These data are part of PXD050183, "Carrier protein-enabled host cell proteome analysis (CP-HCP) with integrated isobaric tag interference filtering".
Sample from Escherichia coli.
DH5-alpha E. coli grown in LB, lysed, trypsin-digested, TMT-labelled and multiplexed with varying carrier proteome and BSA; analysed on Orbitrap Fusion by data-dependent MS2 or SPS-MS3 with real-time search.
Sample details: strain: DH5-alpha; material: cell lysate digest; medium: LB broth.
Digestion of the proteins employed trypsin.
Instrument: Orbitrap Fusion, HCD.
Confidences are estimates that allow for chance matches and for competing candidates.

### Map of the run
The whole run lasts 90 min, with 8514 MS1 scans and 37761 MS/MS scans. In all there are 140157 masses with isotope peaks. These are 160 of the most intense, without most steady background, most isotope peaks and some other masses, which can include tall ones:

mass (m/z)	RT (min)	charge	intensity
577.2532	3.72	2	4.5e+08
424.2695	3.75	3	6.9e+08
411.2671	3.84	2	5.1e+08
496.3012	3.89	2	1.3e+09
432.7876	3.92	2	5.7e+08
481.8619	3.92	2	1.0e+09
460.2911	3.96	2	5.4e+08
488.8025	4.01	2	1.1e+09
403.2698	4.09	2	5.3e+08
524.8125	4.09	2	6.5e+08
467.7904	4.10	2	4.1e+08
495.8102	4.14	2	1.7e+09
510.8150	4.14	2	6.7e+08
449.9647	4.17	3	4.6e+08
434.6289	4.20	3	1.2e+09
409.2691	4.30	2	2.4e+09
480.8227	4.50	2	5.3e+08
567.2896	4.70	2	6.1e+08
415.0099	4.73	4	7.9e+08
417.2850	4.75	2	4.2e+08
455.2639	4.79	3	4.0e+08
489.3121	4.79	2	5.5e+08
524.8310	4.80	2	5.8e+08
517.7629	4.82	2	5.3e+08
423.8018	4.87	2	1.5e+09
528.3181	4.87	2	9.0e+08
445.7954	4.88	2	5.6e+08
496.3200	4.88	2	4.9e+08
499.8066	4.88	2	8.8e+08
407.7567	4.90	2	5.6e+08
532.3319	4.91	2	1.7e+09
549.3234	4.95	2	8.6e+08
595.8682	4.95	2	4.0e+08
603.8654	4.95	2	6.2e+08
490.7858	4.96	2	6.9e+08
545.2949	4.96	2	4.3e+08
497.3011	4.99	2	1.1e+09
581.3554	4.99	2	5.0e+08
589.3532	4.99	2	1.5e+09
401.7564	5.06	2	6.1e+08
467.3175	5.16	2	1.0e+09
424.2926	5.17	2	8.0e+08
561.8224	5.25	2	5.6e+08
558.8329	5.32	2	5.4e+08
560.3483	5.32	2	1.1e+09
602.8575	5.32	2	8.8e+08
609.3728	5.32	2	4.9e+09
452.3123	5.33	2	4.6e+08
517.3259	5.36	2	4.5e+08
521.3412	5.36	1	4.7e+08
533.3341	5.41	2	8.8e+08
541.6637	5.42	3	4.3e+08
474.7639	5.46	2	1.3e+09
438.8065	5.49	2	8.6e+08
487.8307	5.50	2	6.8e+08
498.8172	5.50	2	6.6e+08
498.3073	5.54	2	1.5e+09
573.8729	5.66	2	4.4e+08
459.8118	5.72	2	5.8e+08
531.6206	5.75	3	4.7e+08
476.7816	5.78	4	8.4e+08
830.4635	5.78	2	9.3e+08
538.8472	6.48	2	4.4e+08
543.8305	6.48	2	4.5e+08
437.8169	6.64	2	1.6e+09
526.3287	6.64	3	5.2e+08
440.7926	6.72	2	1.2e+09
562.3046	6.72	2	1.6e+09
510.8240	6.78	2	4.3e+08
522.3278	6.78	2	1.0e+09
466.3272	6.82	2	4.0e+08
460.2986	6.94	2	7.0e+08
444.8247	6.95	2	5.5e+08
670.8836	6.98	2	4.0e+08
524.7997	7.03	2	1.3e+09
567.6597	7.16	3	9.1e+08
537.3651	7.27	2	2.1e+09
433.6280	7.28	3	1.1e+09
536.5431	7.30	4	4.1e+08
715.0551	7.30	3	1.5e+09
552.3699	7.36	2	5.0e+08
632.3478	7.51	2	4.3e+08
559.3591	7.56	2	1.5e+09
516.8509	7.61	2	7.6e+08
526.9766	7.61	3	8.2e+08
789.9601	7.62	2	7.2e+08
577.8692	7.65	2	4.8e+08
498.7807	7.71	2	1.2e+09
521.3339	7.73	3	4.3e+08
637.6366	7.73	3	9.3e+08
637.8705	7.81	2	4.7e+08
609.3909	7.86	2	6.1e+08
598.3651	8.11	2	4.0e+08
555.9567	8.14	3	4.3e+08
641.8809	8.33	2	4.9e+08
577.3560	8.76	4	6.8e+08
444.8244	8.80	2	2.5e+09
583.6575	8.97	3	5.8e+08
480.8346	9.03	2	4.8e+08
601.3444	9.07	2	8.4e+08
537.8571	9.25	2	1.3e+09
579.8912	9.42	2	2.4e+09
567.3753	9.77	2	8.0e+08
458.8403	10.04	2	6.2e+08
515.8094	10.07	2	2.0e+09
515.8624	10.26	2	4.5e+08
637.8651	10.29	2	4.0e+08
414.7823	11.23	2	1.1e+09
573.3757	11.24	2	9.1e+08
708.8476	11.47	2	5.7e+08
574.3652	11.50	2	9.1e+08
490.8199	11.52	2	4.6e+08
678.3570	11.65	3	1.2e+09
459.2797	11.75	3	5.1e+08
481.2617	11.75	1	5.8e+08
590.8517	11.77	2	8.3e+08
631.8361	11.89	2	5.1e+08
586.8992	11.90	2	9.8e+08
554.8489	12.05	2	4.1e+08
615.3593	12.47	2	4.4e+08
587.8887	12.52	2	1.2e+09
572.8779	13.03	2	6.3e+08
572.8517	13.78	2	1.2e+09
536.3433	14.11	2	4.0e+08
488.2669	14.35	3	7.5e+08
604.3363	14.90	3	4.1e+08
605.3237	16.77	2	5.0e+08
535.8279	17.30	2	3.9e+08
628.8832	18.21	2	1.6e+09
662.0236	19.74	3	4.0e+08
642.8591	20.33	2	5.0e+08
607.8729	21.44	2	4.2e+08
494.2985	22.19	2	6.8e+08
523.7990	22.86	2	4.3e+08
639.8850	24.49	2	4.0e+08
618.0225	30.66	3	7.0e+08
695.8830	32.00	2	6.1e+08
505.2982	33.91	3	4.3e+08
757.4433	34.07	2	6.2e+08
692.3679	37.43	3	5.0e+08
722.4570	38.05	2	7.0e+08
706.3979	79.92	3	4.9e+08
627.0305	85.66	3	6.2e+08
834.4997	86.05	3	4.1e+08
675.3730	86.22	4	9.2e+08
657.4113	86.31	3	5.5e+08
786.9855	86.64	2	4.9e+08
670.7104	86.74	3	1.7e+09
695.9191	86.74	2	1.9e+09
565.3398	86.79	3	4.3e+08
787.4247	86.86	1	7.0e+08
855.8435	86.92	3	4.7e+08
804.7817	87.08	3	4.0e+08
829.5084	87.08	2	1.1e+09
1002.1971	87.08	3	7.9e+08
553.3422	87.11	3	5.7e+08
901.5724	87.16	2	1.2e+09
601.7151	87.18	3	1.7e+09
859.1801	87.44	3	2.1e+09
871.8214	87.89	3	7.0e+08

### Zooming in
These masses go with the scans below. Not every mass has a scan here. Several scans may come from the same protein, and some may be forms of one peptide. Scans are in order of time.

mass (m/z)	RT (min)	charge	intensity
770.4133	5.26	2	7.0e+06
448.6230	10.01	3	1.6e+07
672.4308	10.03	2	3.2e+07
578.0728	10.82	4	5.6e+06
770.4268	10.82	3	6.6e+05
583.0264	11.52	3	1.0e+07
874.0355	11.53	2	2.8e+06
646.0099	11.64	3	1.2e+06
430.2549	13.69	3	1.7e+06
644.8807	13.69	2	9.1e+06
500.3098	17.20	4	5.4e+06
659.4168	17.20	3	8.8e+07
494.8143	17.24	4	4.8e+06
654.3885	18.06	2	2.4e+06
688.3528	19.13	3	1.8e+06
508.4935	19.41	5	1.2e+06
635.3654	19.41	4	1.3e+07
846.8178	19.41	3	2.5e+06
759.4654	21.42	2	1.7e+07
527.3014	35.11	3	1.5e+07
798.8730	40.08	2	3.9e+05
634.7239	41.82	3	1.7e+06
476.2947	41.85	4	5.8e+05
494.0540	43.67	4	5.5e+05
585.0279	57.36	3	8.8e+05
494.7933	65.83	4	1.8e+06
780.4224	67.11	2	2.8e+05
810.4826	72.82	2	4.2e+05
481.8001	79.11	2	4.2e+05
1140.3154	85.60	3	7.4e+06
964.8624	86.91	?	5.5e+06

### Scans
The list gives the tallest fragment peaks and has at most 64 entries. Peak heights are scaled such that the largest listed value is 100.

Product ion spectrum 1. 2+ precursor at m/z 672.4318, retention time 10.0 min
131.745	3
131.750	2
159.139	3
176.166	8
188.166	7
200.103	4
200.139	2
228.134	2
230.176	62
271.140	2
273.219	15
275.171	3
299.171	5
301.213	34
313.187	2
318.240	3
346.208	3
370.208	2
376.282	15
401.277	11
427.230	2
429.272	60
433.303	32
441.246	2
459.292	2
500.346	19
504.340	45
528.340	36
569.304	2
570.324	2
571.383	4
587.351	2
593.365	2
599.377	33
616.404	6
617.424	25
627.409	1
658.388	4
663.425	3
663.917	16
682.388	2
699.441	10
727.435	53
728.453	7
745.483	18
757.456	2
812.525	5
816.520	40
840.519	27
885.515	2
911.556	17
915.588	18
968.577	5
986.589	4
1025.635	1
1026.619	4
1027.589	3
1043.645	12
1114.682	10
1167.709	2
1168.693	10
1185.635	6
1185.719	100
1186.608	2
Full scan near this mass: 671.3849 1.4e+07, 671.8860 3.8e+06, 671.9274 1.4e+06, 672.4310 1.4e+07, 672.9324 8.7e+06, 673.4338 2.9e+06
Peak annotations:
internal AQ	200.103
internal QV-CO	200.139
internal QV	228.134
a1	273.219
internal QVA	299.171
b1	301.213
internal AQI	313.187
internal QIAG	370.208
y1	376.282
a2	401.277
internal QVAQ	427.230
b2	429.272
y2	433.303
a3	500.346
y3	504.340
b3	528.340
a4	571.383
b4	599.377
y4	617.424
precursor-H2O++	663.425
precursor-NH3++	663.917
a5	699.441
b5	727.435
y5-NH3	728.453
y5	745.483
a6	812.525
y6	816.520
b6	840.519
b7	911.556
y7	915.588
b8	968.577
y8-NH3	1026.619
y8	1043.645
Sequences that fit:
- (+229.16)-AQVAQIAGK(+229.16), 99%
Source protein: Osmotically-inducible putative lipoprotein OsmE (osmE, P0ADB2)

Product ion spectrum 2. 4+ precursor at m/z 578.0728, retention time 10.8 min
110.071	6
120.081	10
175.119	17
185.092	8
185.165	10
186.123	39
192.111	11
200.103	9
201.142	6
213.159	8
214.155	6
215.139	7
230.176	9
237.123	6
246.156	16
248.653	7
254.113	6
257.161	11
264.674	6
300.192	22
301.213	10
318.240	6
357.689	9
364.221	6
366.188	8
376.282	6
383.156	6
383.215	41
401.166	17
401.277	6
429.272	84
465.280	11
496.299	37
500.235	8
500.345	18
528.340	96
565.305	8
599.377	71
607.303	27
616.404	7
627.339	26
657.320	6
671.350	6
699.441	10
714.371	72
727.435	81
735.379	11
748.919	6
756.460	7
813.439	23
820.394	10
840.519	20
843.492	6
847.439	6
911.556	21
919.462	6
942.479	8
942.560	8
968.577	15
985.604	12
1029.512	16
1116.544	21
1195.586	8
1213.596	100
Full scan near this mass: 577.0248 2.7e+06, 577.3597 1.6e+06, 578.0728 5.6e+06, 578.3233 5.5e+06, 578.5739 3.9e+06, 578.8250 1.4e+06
Peak annotations:
imm(H)	110.071
y1	175.119
y3++	192.111
b2	200.103
y2	246.156
y4++	248.653
y6++	357.689
y3-NH3	366.188
y3	383.215
internal PSSE	401.166
y4	496.299
internal PSSEV	500.235
y11++	607.303
y5	627.339
y6	714.371
b13++	748.919
y7	813.439
y8	942.479
y9	1029.512
y10	1116.544
y11-H2O	1195.586
y11	1213.596
Sequences that fit:
- AQVAQIAGK(+229.16)PSSEVSMIHAR, 99%
Source protein: Osmotically-inducible putative lipoprotein OsmE (osmE, P0ADB2)

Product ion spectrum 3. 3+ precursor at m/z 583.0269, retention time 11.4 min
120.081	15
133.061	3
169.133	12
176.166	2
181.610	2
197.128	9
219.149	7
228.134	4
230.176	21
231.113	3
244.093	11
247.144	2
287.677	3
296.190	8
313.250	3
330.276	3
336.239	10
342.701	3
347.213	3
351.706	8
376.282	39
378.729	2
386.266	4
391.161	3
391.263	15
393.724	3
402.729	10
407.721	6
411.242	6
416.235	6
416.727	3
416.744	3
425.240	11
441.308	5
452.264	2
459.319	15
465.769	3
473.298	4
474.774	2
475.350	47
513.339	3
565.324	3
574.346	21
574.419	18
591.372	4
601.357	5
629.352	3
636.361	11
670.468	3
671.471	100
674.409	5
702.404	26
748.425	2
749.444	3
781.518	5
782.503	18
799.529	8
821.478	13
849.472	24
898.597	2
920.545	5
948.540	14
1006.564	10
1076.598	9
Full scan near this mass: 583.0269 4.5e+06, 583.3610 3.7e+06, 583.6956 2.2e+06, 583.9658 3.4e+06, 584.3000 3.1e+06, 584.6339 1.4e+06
Peak annotations:
imm(F)	120.081
internal PV-CO	169.133
internal PV	197.128
internal FV-CO	219.149
internal VQ	228.134
internal DQ	244.093
internal FV	247.144
b3++	287.677
y4++	336.239
b4-H2O++	342.701
b4++	351.706
y1	376.282
b5-H2O++	416.235
b5-NH3++	416.727
b5++	425.240
b2-H2O	441.308
b2	459.319
b6-H2O++	465.769
internal K(+229.16)D	473.298
b6++	474.774
y2	475.350
b3	574.346
y3	574.419
internal K(+229.16)DQ	601.357
y9-NH3++	636.361
y4	671.471
a4	674.409
b4	702.404
internal K(+229.16)DQF	748.425
y5-NH3	782.503
y5	799.529
a5	821.478
b5	849.472
y6	898.597
a6	920.545
b6	948.540
b7	1076.598
Sequences that fit:
- TK(+229.16)DQFVQPVVK(+229.16), 99%
Source protein: Osmotically-inducible putative lipoprotein OsmE (osmE, P0ADB2)

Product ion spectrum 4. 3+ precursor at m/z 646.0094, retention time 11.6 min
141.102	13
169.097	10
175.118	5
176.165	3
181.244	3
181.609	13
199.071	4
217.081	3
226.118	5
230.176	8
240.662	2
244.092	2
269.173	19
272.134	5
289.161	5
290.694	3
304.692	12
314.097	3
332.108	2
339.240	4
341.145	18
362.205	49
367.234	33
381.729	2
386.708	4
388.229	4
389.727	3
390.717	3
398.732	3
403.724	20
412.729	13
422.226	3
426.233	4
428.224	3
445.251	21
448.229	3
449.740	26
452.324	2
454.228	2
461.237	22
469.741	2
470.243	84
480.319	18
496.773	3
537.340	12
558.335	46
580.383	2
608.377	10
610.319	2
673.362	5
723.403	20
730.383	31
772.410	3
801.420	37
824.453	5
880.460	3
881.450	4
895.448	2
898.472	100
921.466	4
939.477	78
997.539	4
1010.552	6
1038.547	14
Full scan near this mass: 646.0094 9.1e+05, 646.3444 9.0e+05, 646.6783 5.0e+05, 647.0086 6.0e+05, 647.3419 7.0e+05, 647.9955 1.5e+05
Peak annotations:
internal PA-CO	141.102
internal PA	169.097
y1	175.118
internal DT-H2O	199.071
internal DT	217.081
internal PAG	226.118
b2++	240.662
internal GAD	244.092
b3++	269.173
y3-NH3	272.134
y3	289.161
b4++	304.692
internal DTD-H2O	314.097
internal DTD	332.108
a1	339.240
internal PAGD	341.145
b5++	362.205
b1	367.234
y4	388.229
b6-H2O++	403.724
b6++	412.729
y5-NH3	428.224
y5	445.251
y10++	449.740
a2	452.324
internal PAGDI	454.228
b7-H2O++	461.237
b7++	470.243
b2	480.319
b3	537.340
y6	558.335
a4	580.383
b4	608.377
y7	673.362
b5	723.403
y8	730.383
y9	801.420
b6	824.453
y10-H2O	880.460
b17++	881.450
y10	898.472
b7-H2O	921.466
b7	939.477
y11	997.539
a8	1010.552
b8	1038.547
Sequences that fit:
- (+229.16)-HLGADTDVPAGDIGVGGR, 99%
Source protein: NADP-specific glutamate dehydrogenase (gdhA, P00370)

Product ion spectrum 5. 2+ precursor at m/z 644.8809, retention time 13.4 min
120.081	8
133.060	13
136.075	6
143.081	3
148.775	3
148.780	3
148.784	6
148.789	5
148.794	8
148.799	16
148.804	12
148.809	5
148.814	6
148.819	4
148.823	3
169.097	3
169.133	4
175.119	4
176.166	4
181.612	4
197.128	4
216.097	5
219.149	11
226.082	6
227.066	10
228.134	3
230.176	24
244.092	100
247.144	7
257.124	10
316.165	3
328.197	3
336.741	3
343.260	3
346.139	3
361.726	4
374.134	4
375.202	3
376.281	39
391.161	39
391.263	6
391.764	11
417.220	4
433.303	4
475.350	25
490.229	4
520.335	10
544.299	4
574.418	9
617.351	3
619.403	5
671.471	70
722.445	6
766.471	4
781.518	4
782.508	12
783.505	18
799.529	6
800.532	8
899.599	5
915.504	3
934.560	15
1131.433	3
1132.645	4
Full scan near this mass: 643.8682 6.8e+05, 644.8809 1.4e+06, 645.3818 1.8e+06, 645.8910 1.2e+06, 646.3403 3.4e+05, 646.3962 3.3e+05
Against scan 3, this peptide measures about 458.31 Da lighter. Shared peaks include scan 3's y1, y2, y3, y4 and y5. Shifted by that mass: scan 3's b4 to 244.092 (b2 here), b5 to 391.161 (b3 here), b6 to 490.229 (b4 here).
Peak annotations:
imm(F)	120.081
internal PV-CO	169.133
internal PV	197.128
a2	216.097
internal FV-CO	219.149
b2-H2O	226.082
b2-NH3	227.066
internal VQ	228.134
b2	244.092
internal FV	247.144
b3-NH3	374.134
internal QFV	375.202
y1	376.281
b3	391.161
y2	475.350
b4	490.229
y3	574.418
y4	671.471
y5-NH3	782.508
y5	799.529
Sequences that fit:
- DQFVQPVVK(+229.16), 99%
Source protein: Osmotically-inducible putative lipoprotein OsmE (osmE, P0ADB2)

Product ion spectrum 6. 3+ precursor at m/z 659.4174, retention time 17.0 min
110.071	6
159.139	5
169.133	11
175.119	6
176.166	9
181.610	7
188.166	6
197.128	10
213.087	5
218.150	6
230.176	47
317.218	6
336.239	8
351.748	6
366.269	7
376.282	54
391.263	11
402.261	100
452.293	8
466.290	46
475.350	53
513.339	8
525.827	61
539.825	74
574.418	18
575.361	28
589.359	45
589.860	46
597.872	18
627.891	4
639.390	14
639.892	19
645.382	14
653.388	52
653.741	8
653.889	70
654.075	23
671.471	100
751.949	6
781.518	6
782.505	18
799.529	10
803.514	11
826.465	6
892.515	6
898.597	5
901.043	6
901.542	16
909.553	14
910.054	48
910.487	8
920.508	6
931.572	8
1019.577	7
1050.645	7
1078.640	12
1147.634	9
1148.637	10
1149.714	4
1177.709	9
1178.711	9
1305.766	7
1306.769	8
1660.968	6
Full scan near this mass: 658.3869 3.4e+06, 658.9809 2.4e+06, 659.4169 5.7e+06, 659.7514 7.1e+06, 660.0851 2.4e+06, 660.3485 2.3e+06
Relative to scan 3, the neutral mass is about 229.17 Da heavier. Shared peaks include that scan's y1, y2, y3, y4, y4++, y5 and y6. Moved by the same mass, divided by the ion's charge: scan 3's b3 to 803.514, b3++ to 402.261, b4 to 931.572, b4++ to 466.290, b5 to 1078.640.
Peak annotations:
y4++	336.239
y1	376.282
b3++	402.261
b4++	466.290
y2	475.350
b5++	539.825
y3	574.418
b6++	589.359
b6++ isotope	589.860
b7++	653.388
precursor-NH3+++	653.741
b7++ isotope	653.889
y4	671.471
y5-NH3	782.505
y5	799.529
b3	803.514
y6	898.597
b4	931.572
a5	1050.645
b5	1078.640
a6	1149.714
b6	1177.709
b6 isotope	1178.711
b7	1305.766
b7 isotope	1306.769
Sequences that fit:
- (+229.16)-TK(+229.16)DQFVQPVVK(+229.16), 99%
Source protein: Osmotically-inducible putative lipoprotein OsmE (osmE, P0ADB2)

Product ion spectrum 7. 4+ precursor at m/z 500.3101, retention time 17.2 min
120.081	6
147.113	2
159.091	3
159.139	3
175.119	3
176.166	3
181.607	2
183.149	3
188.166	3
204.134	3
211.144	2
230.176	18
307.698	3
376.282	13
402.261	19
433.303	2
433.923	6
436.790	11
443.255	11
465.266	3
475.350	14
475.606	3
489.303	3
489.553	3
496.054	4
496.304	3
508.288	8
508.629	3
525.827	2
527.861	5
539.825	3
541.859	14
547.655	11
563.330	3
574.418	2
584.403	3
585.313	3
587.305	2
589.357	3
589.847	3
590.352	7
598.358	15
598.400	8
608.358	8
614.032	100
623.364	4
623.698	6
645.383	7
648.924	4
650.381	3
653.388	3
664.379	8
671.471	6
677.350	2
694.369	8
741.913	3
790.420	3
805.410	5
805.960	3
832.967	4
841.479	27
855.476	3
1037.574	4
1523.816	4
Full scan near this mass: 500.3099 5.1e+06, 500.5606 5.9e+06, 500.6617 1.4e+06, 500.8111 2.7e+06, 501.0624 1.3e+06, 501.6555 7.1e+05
Peak annotations: no assignments
Sequences that fit: no peptide assigned

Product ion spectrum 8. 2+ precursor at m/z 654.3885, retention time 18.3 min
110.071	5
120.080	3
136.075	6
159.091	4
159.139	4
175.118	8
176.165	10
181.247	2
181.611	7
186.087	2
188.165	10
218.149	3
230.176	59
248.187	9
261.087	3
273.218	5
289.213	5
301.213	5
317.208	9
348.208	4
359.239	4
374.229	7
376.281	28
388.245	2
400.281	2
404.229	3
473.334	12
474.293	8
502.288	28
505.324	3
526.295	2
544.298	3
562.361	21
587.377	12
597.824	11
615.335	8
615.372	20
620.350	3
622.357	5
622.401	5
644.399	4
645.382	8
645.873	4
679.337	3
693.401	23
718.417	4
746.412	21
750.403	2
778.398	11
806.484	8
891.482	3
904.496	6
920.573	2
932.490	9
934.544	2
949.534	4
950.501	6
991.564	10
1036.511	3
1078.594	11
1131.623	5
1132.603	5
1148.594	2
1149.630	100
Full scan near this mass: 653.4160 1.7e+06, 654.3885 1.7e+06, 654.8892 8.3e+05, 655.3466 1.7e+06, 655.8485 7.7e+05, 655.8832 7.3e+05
Peak annotations:
imm(W)	159.091
a1	289.213
b1	317.208
b2	374.229
y1	376.281
a3	474.293
b3	502.288
y2	562.361
a4	587.377
b4	615.372
precursor-H2O++	645.382
precursor-NH3++	645.873
y3	693.401
a5	718.417
b5	746.412
y4	806.484
a6	904.496
b6	932.490
y5	934.544
y6	991.564
Sequences that fit:
- (+229.16)-SGQIMWK(+229.16), 99%
Source protein: Outer membrane protein assembly factor BamB (bamB, P77774)

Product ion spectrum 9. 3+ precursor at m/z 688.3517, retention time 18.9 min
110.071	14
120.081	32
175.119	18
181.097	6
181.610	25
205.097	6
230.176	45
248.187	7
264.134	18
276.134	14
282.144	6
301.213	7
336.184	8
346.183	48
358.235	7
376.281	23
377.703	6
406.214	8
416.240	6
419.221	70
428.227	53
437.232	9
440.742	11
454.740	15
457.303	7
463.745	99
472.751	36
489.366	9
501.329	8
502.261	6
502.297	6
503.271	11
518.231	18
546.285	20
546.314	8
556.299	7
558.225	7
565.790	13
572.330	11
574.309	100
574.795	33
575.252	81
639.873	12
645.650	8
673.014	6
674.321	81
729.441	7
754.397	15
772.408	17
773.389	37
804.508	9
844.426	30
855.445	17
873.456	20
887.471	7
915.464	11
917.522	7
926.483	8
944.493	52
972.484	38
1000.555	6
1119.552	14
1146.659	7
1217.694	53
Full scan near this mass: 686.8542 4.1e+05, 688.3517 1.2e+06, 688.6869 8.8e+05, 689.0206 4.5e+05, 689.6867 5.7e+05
Peak annotations:
imm(F)	120.081
y1	175.119
internal FG	205.097
internal AFG	276.134
y3	346.183
y5	518.231
y6-NH3	558.225
y6	575.252
y7	674.321
b6-H2O	754.397
b6	772.408
y8	773.389
y9	844.426
b7-H2O	855.445
b7	873.456
y10	915.464
b8-H2O	926.483
b8	944.493
y11	972.484
y12	1119.552
Sequences that fit:
- (+229.16)-GESAPTTAFGAAVVGGDNGR, 99%
Source protein: Outer membrane protein assembly factor BamB (bamB, P77774)

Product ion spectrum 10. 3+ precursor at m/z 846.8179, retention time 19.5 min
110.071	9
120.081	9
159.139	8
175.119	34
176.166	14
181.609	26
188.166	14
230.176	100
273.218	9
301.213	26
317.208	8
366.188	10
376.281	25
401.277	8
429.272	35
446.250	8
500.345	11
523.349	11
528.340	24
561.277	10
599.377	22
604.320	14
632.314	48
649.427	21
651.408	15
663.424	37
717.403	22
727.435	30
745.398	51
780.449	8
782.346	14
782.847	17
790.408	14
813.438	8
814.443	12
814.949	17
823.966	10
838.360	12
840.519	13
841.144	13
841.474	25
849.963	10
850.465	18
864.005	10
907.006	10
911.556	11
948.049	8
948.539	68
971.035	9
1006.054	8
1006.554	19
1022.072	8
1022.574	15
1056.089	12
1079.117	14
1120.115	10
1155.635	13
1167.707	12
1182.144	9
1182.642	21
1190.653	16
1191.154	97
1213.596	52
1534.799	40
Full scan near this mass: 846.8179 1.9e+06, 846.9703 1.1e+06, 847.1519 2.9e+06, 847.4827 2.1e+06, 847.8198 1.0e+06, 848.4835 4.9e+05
Relative to scan 2, the neutral mass is about 229.17 Da heavier. The peaks in common include scan 2's y1, y7 and y11. Moved by the same mass: that scan's b2 to 429.272.
Peak annotations:
imm(H)	110.071
y1	175.119
b1	301.213
y3-NH3	366.188
a2	401.277
b2	429.272
a3	500.345
b3	528.340
b4	599.377
b9++	663.424
b5	727.435
y7	813.438
y13++	814.443
y13++ isotope	814.949
b6	840.519
precursor-NH3+++	841.144
precursor-NH3+++ isotope	841.474
y14++	849.963
y14++ isotope	850.465
b7	911.556
b15-NH3++	948.049
y17++	1006.054
y17++ isotope	1006.554
b16++	1022.072
b16++ isotope	1022.574
b19++	1182.642
y11	1213.596
Sequences that fit:
- (+229.16)-AQVAQIAGK(+229.16)PSSEVSMIHAR, 99%
Source protein: Osmotically-inducible putative lipoprotein OsmE (osmE, P0ADB2)

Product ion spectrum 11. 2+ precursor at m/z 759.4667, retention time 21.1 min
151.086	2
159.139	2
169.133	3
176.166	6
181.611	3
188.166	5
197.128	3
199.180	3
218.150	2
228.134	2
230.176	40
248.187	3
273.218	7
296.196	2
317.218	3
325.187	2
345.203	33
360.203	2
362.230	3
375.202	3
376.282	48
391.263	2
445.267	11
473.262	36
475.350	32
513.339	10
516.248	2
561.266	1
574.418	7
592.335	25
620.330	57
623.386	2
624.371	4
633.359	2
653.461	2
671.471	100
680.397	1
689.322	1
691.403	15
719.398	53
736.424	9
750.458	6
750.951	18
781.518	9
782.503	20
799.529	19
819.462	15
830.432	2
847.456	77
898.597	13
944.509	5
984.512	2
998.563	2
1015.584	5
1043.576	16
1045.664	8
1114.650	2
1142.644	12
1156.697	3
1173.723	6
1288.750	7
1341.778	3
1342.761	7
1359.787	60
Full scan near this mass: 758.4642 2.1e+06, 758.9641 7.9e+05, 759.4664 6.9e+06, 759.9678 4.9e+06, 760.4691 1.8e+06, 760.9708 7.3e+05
Against scan 5, this peptide measures about 229.17 Da heavier. Recurring here: scan 5's y1, y2, y3, y4 and y5. Moved by the same mass: that scan's b2 to 473.262, b3 to 620.330, b4 to 719.398.
Peak annotations:
internal PV-CO	169.133
internal PV	197.128
internal VQ	228.134
internal PVV	296.196
internal VQP	325.187
b1	345.203
internal QFV	375.202
y1	376.282
a2	445.267
b2	473.262
y2	475.350
y3	574.418
a3	592.335
b3	620.330
y4-H2O	653.461
y4	671.471
a4	691.403
b4	719.398
precursor-H2O++	750.458
precursor-NH3++	750.951
y5-NH3	782.503
y5	799.529
a5	819.462
b5-NH3	830.432
b5	847.456
y6	898.597
b6	944.509
a7	1015.584
b7	1043.576
y7	1045.664
a8	1114.650
b8	1142.644
y8-NH3	1156.697
y8	1173.723
Sequences that fit:
- (+229.16)-DQFVQPVVK(+229.16), 99%
Source protein: Osmotically-inducible putative lipoprotein OsmE (osmE, P0ADB2)

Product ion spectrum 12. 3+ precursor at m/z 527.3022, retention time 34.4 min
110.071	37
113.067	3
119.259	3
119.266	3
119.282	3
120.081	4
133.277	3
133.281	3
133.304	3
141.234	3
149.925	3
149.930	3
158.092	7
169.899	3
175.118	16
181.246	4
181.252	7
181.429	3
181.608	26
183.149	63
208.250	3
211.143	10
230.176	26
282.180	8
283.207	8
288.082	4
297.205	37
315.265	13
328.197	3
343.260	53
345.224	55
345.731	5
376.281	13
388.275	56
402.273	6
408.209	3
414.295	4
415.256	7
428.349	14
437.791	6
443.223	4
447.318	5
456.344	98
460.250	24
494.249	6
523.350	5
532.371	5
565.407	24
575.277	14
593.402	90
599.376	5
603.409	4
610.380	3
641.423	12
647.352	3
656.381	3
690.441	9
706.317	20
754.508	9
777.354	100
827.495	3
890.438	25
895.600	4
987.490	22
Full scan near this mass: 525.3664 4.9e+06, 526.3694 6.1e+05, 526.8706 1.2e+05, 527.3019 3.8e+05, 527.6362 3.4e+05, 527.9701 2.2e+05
Peak annotations:
imm(H)	110.071
y1-NH3	158.092
y1	175.118
b3++	297.205
a1	315.265
b1	343.260
b4++	345.731
a2	428.349
b2	456.344
y9++	494.249
a3	565.407
b3	593.402
b4	690.441
Sequences that fit:
- (+229.16)-LLHPETEAALTR, 45%
- anything else, 55%
Source protein: DNA-binding transcriptional regulator NtrC (glnG, P0AFB9), if the peptide is right

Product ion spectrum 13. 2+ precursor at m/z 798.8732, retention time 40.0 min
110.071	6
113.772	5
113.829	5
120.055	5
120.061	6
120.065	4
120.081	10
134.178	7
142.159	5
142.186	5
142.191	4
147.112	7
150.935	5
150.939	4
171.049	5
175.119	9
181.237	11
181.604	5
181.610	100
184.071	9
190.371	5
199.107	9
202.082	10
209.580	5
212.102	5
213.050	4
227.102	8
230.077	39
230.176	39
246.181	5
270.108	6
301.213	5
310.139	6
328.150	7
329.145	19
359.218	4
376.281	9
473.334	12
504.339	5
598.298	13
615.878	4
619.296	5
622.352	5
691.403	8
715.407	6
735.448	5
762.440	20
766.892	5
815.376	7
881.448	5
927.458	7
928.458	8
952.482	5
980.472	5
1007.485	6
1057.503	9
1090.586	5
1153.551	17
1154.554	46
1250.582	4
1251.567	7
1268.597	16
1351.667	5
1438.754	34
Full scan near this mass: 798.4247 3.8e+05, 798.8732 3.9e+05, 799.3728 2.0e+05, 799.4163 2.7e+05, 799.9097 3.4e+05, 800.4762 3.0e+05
Peak annotations: no assignments
Sequences that fit: no reliable match

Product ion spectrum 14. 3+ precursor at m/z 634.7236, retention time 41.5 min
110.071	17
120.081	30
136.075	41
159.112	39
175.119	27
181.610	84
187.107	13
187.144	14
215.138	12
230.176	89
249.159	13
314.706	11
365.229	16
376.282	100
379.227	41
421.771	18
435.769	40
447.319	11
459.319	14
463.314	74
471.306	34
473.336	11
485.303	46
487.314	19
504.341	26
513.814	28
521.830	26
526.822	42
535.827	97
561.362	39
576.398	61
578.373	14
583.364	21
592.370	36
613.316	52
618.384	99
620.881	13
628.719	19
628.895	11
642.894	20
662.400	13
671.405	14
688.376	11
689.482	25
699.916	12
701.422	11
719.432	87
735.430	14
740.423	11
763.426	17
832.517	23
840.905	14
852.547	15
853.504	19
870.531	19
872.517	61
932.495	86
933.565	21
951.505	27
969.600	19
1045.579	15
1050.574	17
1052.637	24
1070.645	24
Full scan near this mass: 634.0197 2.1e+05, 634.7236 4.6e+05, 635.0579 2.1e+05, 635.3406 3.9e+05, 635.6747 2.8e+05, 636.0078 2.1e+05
Peak annotations:
internal TL-CO	187.144
internal TL	215.138
b3++	314.706
y1	376.282
b4++	379.227
b5++	435.769
b6++	485.303
y2-NH3	487.314
y2	504.341
b7-H2O++	526.822
b7++	535.827
y3	561.362
b8-H2O++	583.364
b8++	592.370
y4	618.384
precursor-H2O+++	628.719
b9++	642.894
b10-H2O++	662.400
b10++	671.405
b11++	699.916
y5-H2O	701.422
y5	719.432
b4-NH3	740.423
y6	832.517
b5-NH3	853.504
b5	870.531
y7	933.565
b6	969.600
b7-H2O	1052.637
b7	1070.645
Sequences that fit:
- (+229.16)-LREELVTLTGGQK(+229.16), 99%
Source protein: Oxygen-insensitive NADPH nitroreductase (nfsA, P17117)

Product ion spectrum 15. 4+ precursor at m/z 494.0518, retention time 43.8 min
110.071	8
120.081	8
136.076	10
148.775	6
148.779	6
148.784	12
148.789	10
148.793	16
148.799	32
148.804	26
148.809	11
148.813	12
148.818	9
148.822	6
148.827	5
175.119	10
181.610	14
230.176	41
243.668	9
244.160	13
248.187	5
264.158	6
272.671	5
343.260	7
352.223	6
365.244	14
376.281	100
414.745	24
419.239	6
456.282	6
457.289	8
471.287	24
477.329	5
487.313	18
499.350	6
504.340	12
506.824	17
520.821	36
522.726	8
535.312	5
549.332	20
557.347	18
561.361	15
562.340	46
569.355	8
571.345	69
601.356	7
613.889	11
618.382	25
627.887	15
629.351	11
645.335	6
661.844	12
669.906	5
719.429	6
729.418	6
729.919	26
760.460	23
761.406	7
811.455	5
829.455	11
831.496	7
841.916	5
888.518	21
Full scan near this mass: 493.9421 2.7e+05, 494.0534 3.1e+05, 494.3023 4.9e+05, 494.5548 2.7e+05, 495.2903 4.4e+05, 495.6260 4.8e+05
Against scan 14, this peptide measures about 71.03 Da heavier. Shared peaks include scan 14's y1, y2, y3, y4 and y5. Shifted by that mass, divided by the ion's charge: that scan's b4++ to 414.745 (b5++ here), b5++ to 471.287 (b6++ here), b6++ to 520.821 (b7++ here), b7++ to 571.345 (b8++ here), b8++ to 627.887 (b9++ here).
Peak annotations:
y2-NH3++	244.160
y3-NH3++	272.671
y1	376.281
b5++	414.745
b6++	471.287
y2-NH3	487.313
y2	504.340
b7++	520.821
y3	561.361
b8-H2O++	562.340
b8++	571.345
y4-NH3	601.356
y4	618.382
b9++	627.887
b10-NH3++	669.906
y5	719.429
b5-NH3	811.455
Sequences that fit:
- (+229.16)-ALREELVTLTGGQK(+229.16), 99%
Source protein: Oxygen-insensitive NADPH nitroreductase (nfsA, P17117)

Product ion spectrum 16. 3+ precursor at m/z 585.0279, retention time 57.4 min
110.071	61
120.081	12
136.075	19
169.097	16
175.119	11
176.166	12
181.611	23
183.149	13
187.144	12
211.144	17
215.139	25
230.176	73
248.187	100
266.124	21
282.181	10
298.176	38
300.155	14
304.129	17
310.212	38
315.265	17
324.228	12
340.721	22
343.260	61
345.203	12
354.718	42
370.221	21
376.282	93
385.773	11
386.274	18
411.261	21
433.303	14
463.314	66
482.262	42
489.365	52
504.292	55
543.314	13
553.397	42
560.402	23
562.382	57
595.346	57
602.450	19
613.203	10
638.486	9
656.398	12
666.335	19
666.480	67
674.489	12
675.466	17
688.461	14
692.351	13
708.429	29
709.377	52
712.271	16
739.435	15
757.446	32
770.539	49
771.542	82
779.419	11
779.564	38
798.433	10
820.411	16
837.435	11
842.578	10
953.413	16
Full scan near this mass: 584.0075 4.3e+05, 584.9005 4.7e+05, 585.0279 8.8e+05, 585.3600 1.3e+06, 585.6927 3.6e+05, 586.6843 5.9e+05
Peak annotations:
imm(H)	110.071
b3++	298.176
b1	345.203
b4++	354.718
y1	376.282
b5++	411.261
y2	463.314
b2	482.262
b7++	504.292
y3	562.382
b3	595.346
y4	675.466
b4	708.429
Sequences that fit:
- (+229.16)-DHLIIADAIVSK(+229.16), 99%
Source protein: Hydrogenase 2 maturation protease (hybD, P37182)

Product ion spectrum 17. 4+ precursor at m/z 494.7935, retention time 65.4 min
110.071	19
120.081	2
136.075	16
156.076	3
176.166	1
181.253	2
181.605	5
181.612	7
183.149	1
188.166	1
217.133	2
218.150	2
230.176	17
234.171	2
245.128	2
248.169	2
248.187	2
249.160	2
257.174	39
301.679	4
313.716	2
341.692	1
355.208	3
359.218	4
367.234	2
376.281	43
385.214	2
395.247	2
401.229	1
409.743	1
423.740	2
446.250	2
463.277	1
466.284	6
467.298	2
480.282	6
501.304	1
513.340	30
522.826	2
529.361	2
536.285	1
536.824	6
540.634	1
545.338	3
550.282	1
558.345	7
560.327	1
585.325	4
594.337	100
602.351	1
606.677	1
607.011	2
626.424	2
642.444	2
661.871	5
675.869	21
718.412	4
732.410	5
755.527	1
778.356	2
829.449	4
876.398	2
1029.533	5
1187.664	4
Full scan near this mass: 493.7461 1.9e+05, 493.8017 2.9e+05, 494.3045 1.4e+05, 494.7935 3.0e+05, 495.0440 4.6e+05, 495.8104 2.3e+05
Peak annotations:
imm(H)	110.071
imm(F)	120.081
imm(Y)	136.075
y2++	257.174
b3++	301.679
y3++	313.716
b4-NH3++	341.692
b1	359.218
y1	376.281
y4++	395.247
b5++	423.740
b2	446.250
b6++	480.282
y2	513.340
b7++	536.824
b3-NH3	585.325
b8++	594.337
b3	602.351
y3	626.424
b9++	675.869
b10++	732.410
b5-NH3	829.449
b8	1187.664
Sequences that fit:
- (+229.16)-ESRPFILDYLHK(+229.16), 99%
Source protein: Oxygen-insensitive NADPH nitroreductase (nfsA, P17117)

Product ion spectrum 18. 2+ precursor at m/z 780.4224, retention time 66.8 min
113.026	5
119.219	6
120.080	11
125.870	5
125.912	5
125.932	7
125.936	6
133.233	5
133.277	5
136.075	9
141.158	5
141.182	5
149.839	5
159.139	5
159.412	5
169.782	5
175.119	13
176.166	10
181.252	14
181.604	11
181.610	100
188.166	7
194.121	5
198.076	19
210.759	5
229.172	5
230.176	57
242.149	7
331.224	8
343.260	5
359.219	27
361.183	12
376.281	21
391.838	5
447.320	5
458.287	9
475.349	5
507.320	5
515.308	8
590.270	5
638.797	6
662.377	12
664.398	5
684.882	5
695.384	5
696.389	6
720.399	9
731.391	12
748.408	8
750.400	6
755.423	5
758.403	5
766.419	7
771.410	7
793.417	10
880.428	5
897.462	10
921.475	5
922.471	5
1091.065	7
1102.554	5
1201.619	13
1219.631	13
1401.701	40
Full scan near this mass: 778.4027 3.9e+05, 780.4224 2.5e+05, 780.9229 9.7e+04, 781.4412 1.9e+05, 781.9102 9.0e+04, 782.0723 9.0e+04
Peak annotations:
imm(F)	120.080
a1	331.224
b1	359.219
y1	376.281
b2	458.287
y2	507.320
b3	515.308
b4	662.377
y4	695.384
y4 isotope	696.389
y5	766.419
precursor-NH3++	771.410
b5	793.417
y6-NH3	880.428
y6	897.462
b7	921.475
b7 isotope	922.471
Sequences that fit:
- (+229.16)-EVGFMAGMMK(+229.16) selected as M+1, 99%
Source protein: NADP-specific glutamate dehydrogenase (gdhA, P00370)

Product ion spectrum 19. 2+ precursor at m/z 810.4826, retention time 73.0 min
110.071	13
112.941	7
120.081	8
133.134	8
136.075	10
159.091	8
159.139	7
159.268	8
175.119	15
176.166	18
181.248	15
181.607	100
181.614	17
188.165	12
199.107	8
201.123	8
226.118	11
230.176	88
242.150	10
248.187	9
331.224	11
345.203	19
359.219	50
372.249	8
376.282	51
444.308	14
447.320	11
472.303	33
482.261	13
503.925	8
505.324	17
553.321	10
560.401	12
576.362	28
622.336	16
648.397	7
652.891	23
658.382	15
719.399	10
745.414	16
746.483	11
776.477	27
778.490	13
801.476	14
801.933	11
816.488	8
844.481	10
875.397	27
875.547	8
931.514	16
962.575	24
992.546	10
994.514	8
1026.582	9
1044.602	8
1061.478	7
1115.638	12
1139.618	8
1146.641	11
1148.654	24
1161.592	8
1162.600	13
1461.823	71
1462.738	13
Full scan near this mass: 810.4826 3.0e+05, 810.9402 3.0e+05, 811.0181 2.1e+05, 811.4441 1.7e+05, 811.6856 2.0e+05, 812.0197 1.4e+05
Peak annotations:
imm(W)	159.091
a1	331.224
b1	359.219
y1	376.282
a2	444.308
b2	472.303
y2	505.324
y3	576.362
b3	658.382
b4	745.414
y5	776.477
precursor-H2O++	801.476
a5	816.488
b5	844.481
y6	875.547
b6	931.514
y7	962.575
b7-H2O	1026.582
b7	1044.602
b8	1115.638
y8	1148.654
Sequences that fit:
- (+229.16)-EIWSVSLAEK(+229.16), 99%
Source protein: Outer membrane protein assembly factor BamB (bamB, P77774)

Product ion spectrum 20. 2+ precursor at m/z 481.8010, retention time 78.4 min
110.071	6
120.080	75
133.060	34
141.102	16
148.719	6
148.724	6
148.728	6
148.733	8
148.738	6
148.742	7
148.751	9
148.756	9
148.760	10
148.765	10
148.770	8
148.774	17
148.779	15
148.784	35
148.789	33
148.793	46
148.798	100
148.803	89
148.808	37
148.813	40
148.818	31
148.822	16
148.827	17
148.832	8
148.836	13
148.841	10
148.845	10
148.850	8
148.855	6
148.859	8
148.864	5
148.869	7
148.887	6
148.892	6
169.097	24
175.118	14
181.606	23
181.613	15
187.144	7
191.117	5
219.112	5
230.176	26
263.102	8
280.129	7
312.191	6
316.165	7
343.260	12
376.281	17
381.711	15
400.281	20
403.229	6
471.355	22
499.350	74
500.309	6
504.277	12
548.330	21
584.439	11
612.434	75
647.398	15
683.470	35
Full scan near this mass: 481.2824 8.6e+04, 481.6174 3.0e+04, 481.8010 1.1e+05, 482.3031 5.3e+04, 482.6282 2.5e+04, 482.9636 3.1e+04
Peak annotations:
imm(F)	120.080
y1	133.060
y2-NH3	263.102
y2	280.129
b1	343.260
b2	400.281
a3	471.355
b3	499.350
a4	584.439
b4	612.434
b5	683.470
Sequences that fit:
- (+229.16)-LGVIAFN, 95%
Source protein: Cysteine desulfurase (sufS, Q7ADI4)

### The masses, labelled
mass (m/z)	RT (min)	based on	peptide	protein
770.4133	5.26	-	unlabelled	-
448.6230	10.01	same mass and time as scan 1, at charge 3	(+229.16)-AQVAQIAGK(+229.16)	osmE
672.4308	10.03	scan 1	(+229.16)-AQVAQIAGK(+229.16)	osmE
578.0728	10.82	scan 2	AQVAQIAGK(+229.16)PSSEVSMIHAR	osmE
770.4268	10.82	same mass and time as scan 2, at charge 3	AQVAQIAGK(+229.16)PSSEVSMIHAR	osmE
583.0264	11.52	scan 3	TK(+229.16)DQFVQPVVK(+229.16)	osmE
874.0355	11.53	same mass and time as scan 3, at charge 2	TK(+229.16)DQFVQPVVK(+229.16)	osmE
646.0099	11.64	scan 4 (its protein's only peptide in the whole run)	(+229.16)-HLGADTDVPAGDIGVGGR	gdhA (rests on one peptide)
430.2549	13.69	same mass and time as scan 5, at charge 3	DQFVQPVVK(+229.16)	osmE
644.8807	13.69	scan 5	DQFVQPVVK(+229.16)	osmE
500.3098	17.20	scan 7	unlabelled	-
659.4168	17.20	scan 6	(+229.16)-TK(+229.16)DQFVQPVVK(+229.16)	osmE
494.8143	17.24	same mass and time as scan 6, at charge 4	(+229.16)-TK(+229.16)DQFVQPVVK(+229.16)	osmE
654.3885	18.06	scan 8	(+229.16)-SGQIMWK(+229.16)	bamB
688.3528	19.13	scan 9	(+229.16)-GESAPTTAFGAAVVGGDNGR	bamB
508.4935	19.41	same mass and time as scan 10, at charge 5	(+229.16)-AQVAQIAGK(+229.16)PSSEVSMIHAR	osmE
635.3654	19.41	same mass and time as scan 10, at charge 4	(+229.16)-AQVAQIAGK(+229.16)PSSEVSMIHAR	osmE
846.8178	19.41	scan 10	(+229.16)-AQVAQIAGK(+229.16)PSSEVSMIHAR	osmE
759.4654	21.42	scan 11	(+229.16)-DQFVQPVVK(+229.16)	osmE
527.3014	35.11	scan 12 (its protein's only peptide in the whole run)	(+229.16)-LLHPETEAALTR (only a guess)	glnG, if the peptide is right (rests on one peptide)
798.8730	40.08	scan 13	unlabelled	-
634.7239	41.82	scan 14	(+229.16)-LREELVTLTGGQK(+229.16)	nfsA
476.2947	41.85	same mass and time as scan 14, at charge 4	(+229.16)-LREELVTLTGGQK(+229.16)	nfsA
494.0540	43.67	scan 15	(+229.16)-ALREELVTLTGGQK(+229.16)	nfsA
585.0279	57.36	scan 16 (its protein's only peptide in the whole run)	(+229.16)-DHLIIADAIVSK(+229.16)	hybD (rests on one peptide)
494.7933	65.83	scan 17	(+229.16)-ESRPFILDYLHK(+229.16)	nfsA
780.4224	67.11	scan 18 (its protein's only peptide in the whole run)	(+229.16)-EVGFMAGMMK(+229.16) selected as M+1	gdhA (rests on one peptide)
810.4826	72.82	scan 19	(+229.16)-EIWSVSLAEK(+229.16)	bamB
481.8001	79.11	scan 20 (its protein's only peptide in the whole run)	(+229.16)-LGVIAFN	sufS (rests on one peptide)
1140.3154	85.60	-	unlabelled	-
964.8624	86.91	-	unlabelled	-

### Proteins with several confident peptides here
- Scans 1, 2, 3, 5, 6, 10 and 11: 4 peptides of Osmotically-inducible putative lipoprotein OsmE (osmE, P0ADB2). These scans cover residues 27-37 and 46-65 of its 112 residues.
- Scans 4 and 18: 2 peptides of NADP-specific glutamate dehydrogenase (gdhA, P00370). These scans cover residues 157-184 of its 447 residues.
- Scans 8, 9 and 19: 3 peptides of Outer membrane protein assembly factor BamB (bamB, P77774). These scans cover residues 91-100, 196-215 and 274-280 of its 392 residues.
- Scans 14, 15 and 17: 3 peptides of Oxygen-insensitive NADPH nitroreductase (nfsA, P17117). These scans cover residues 55-68 and 223-234 of its 240 residues.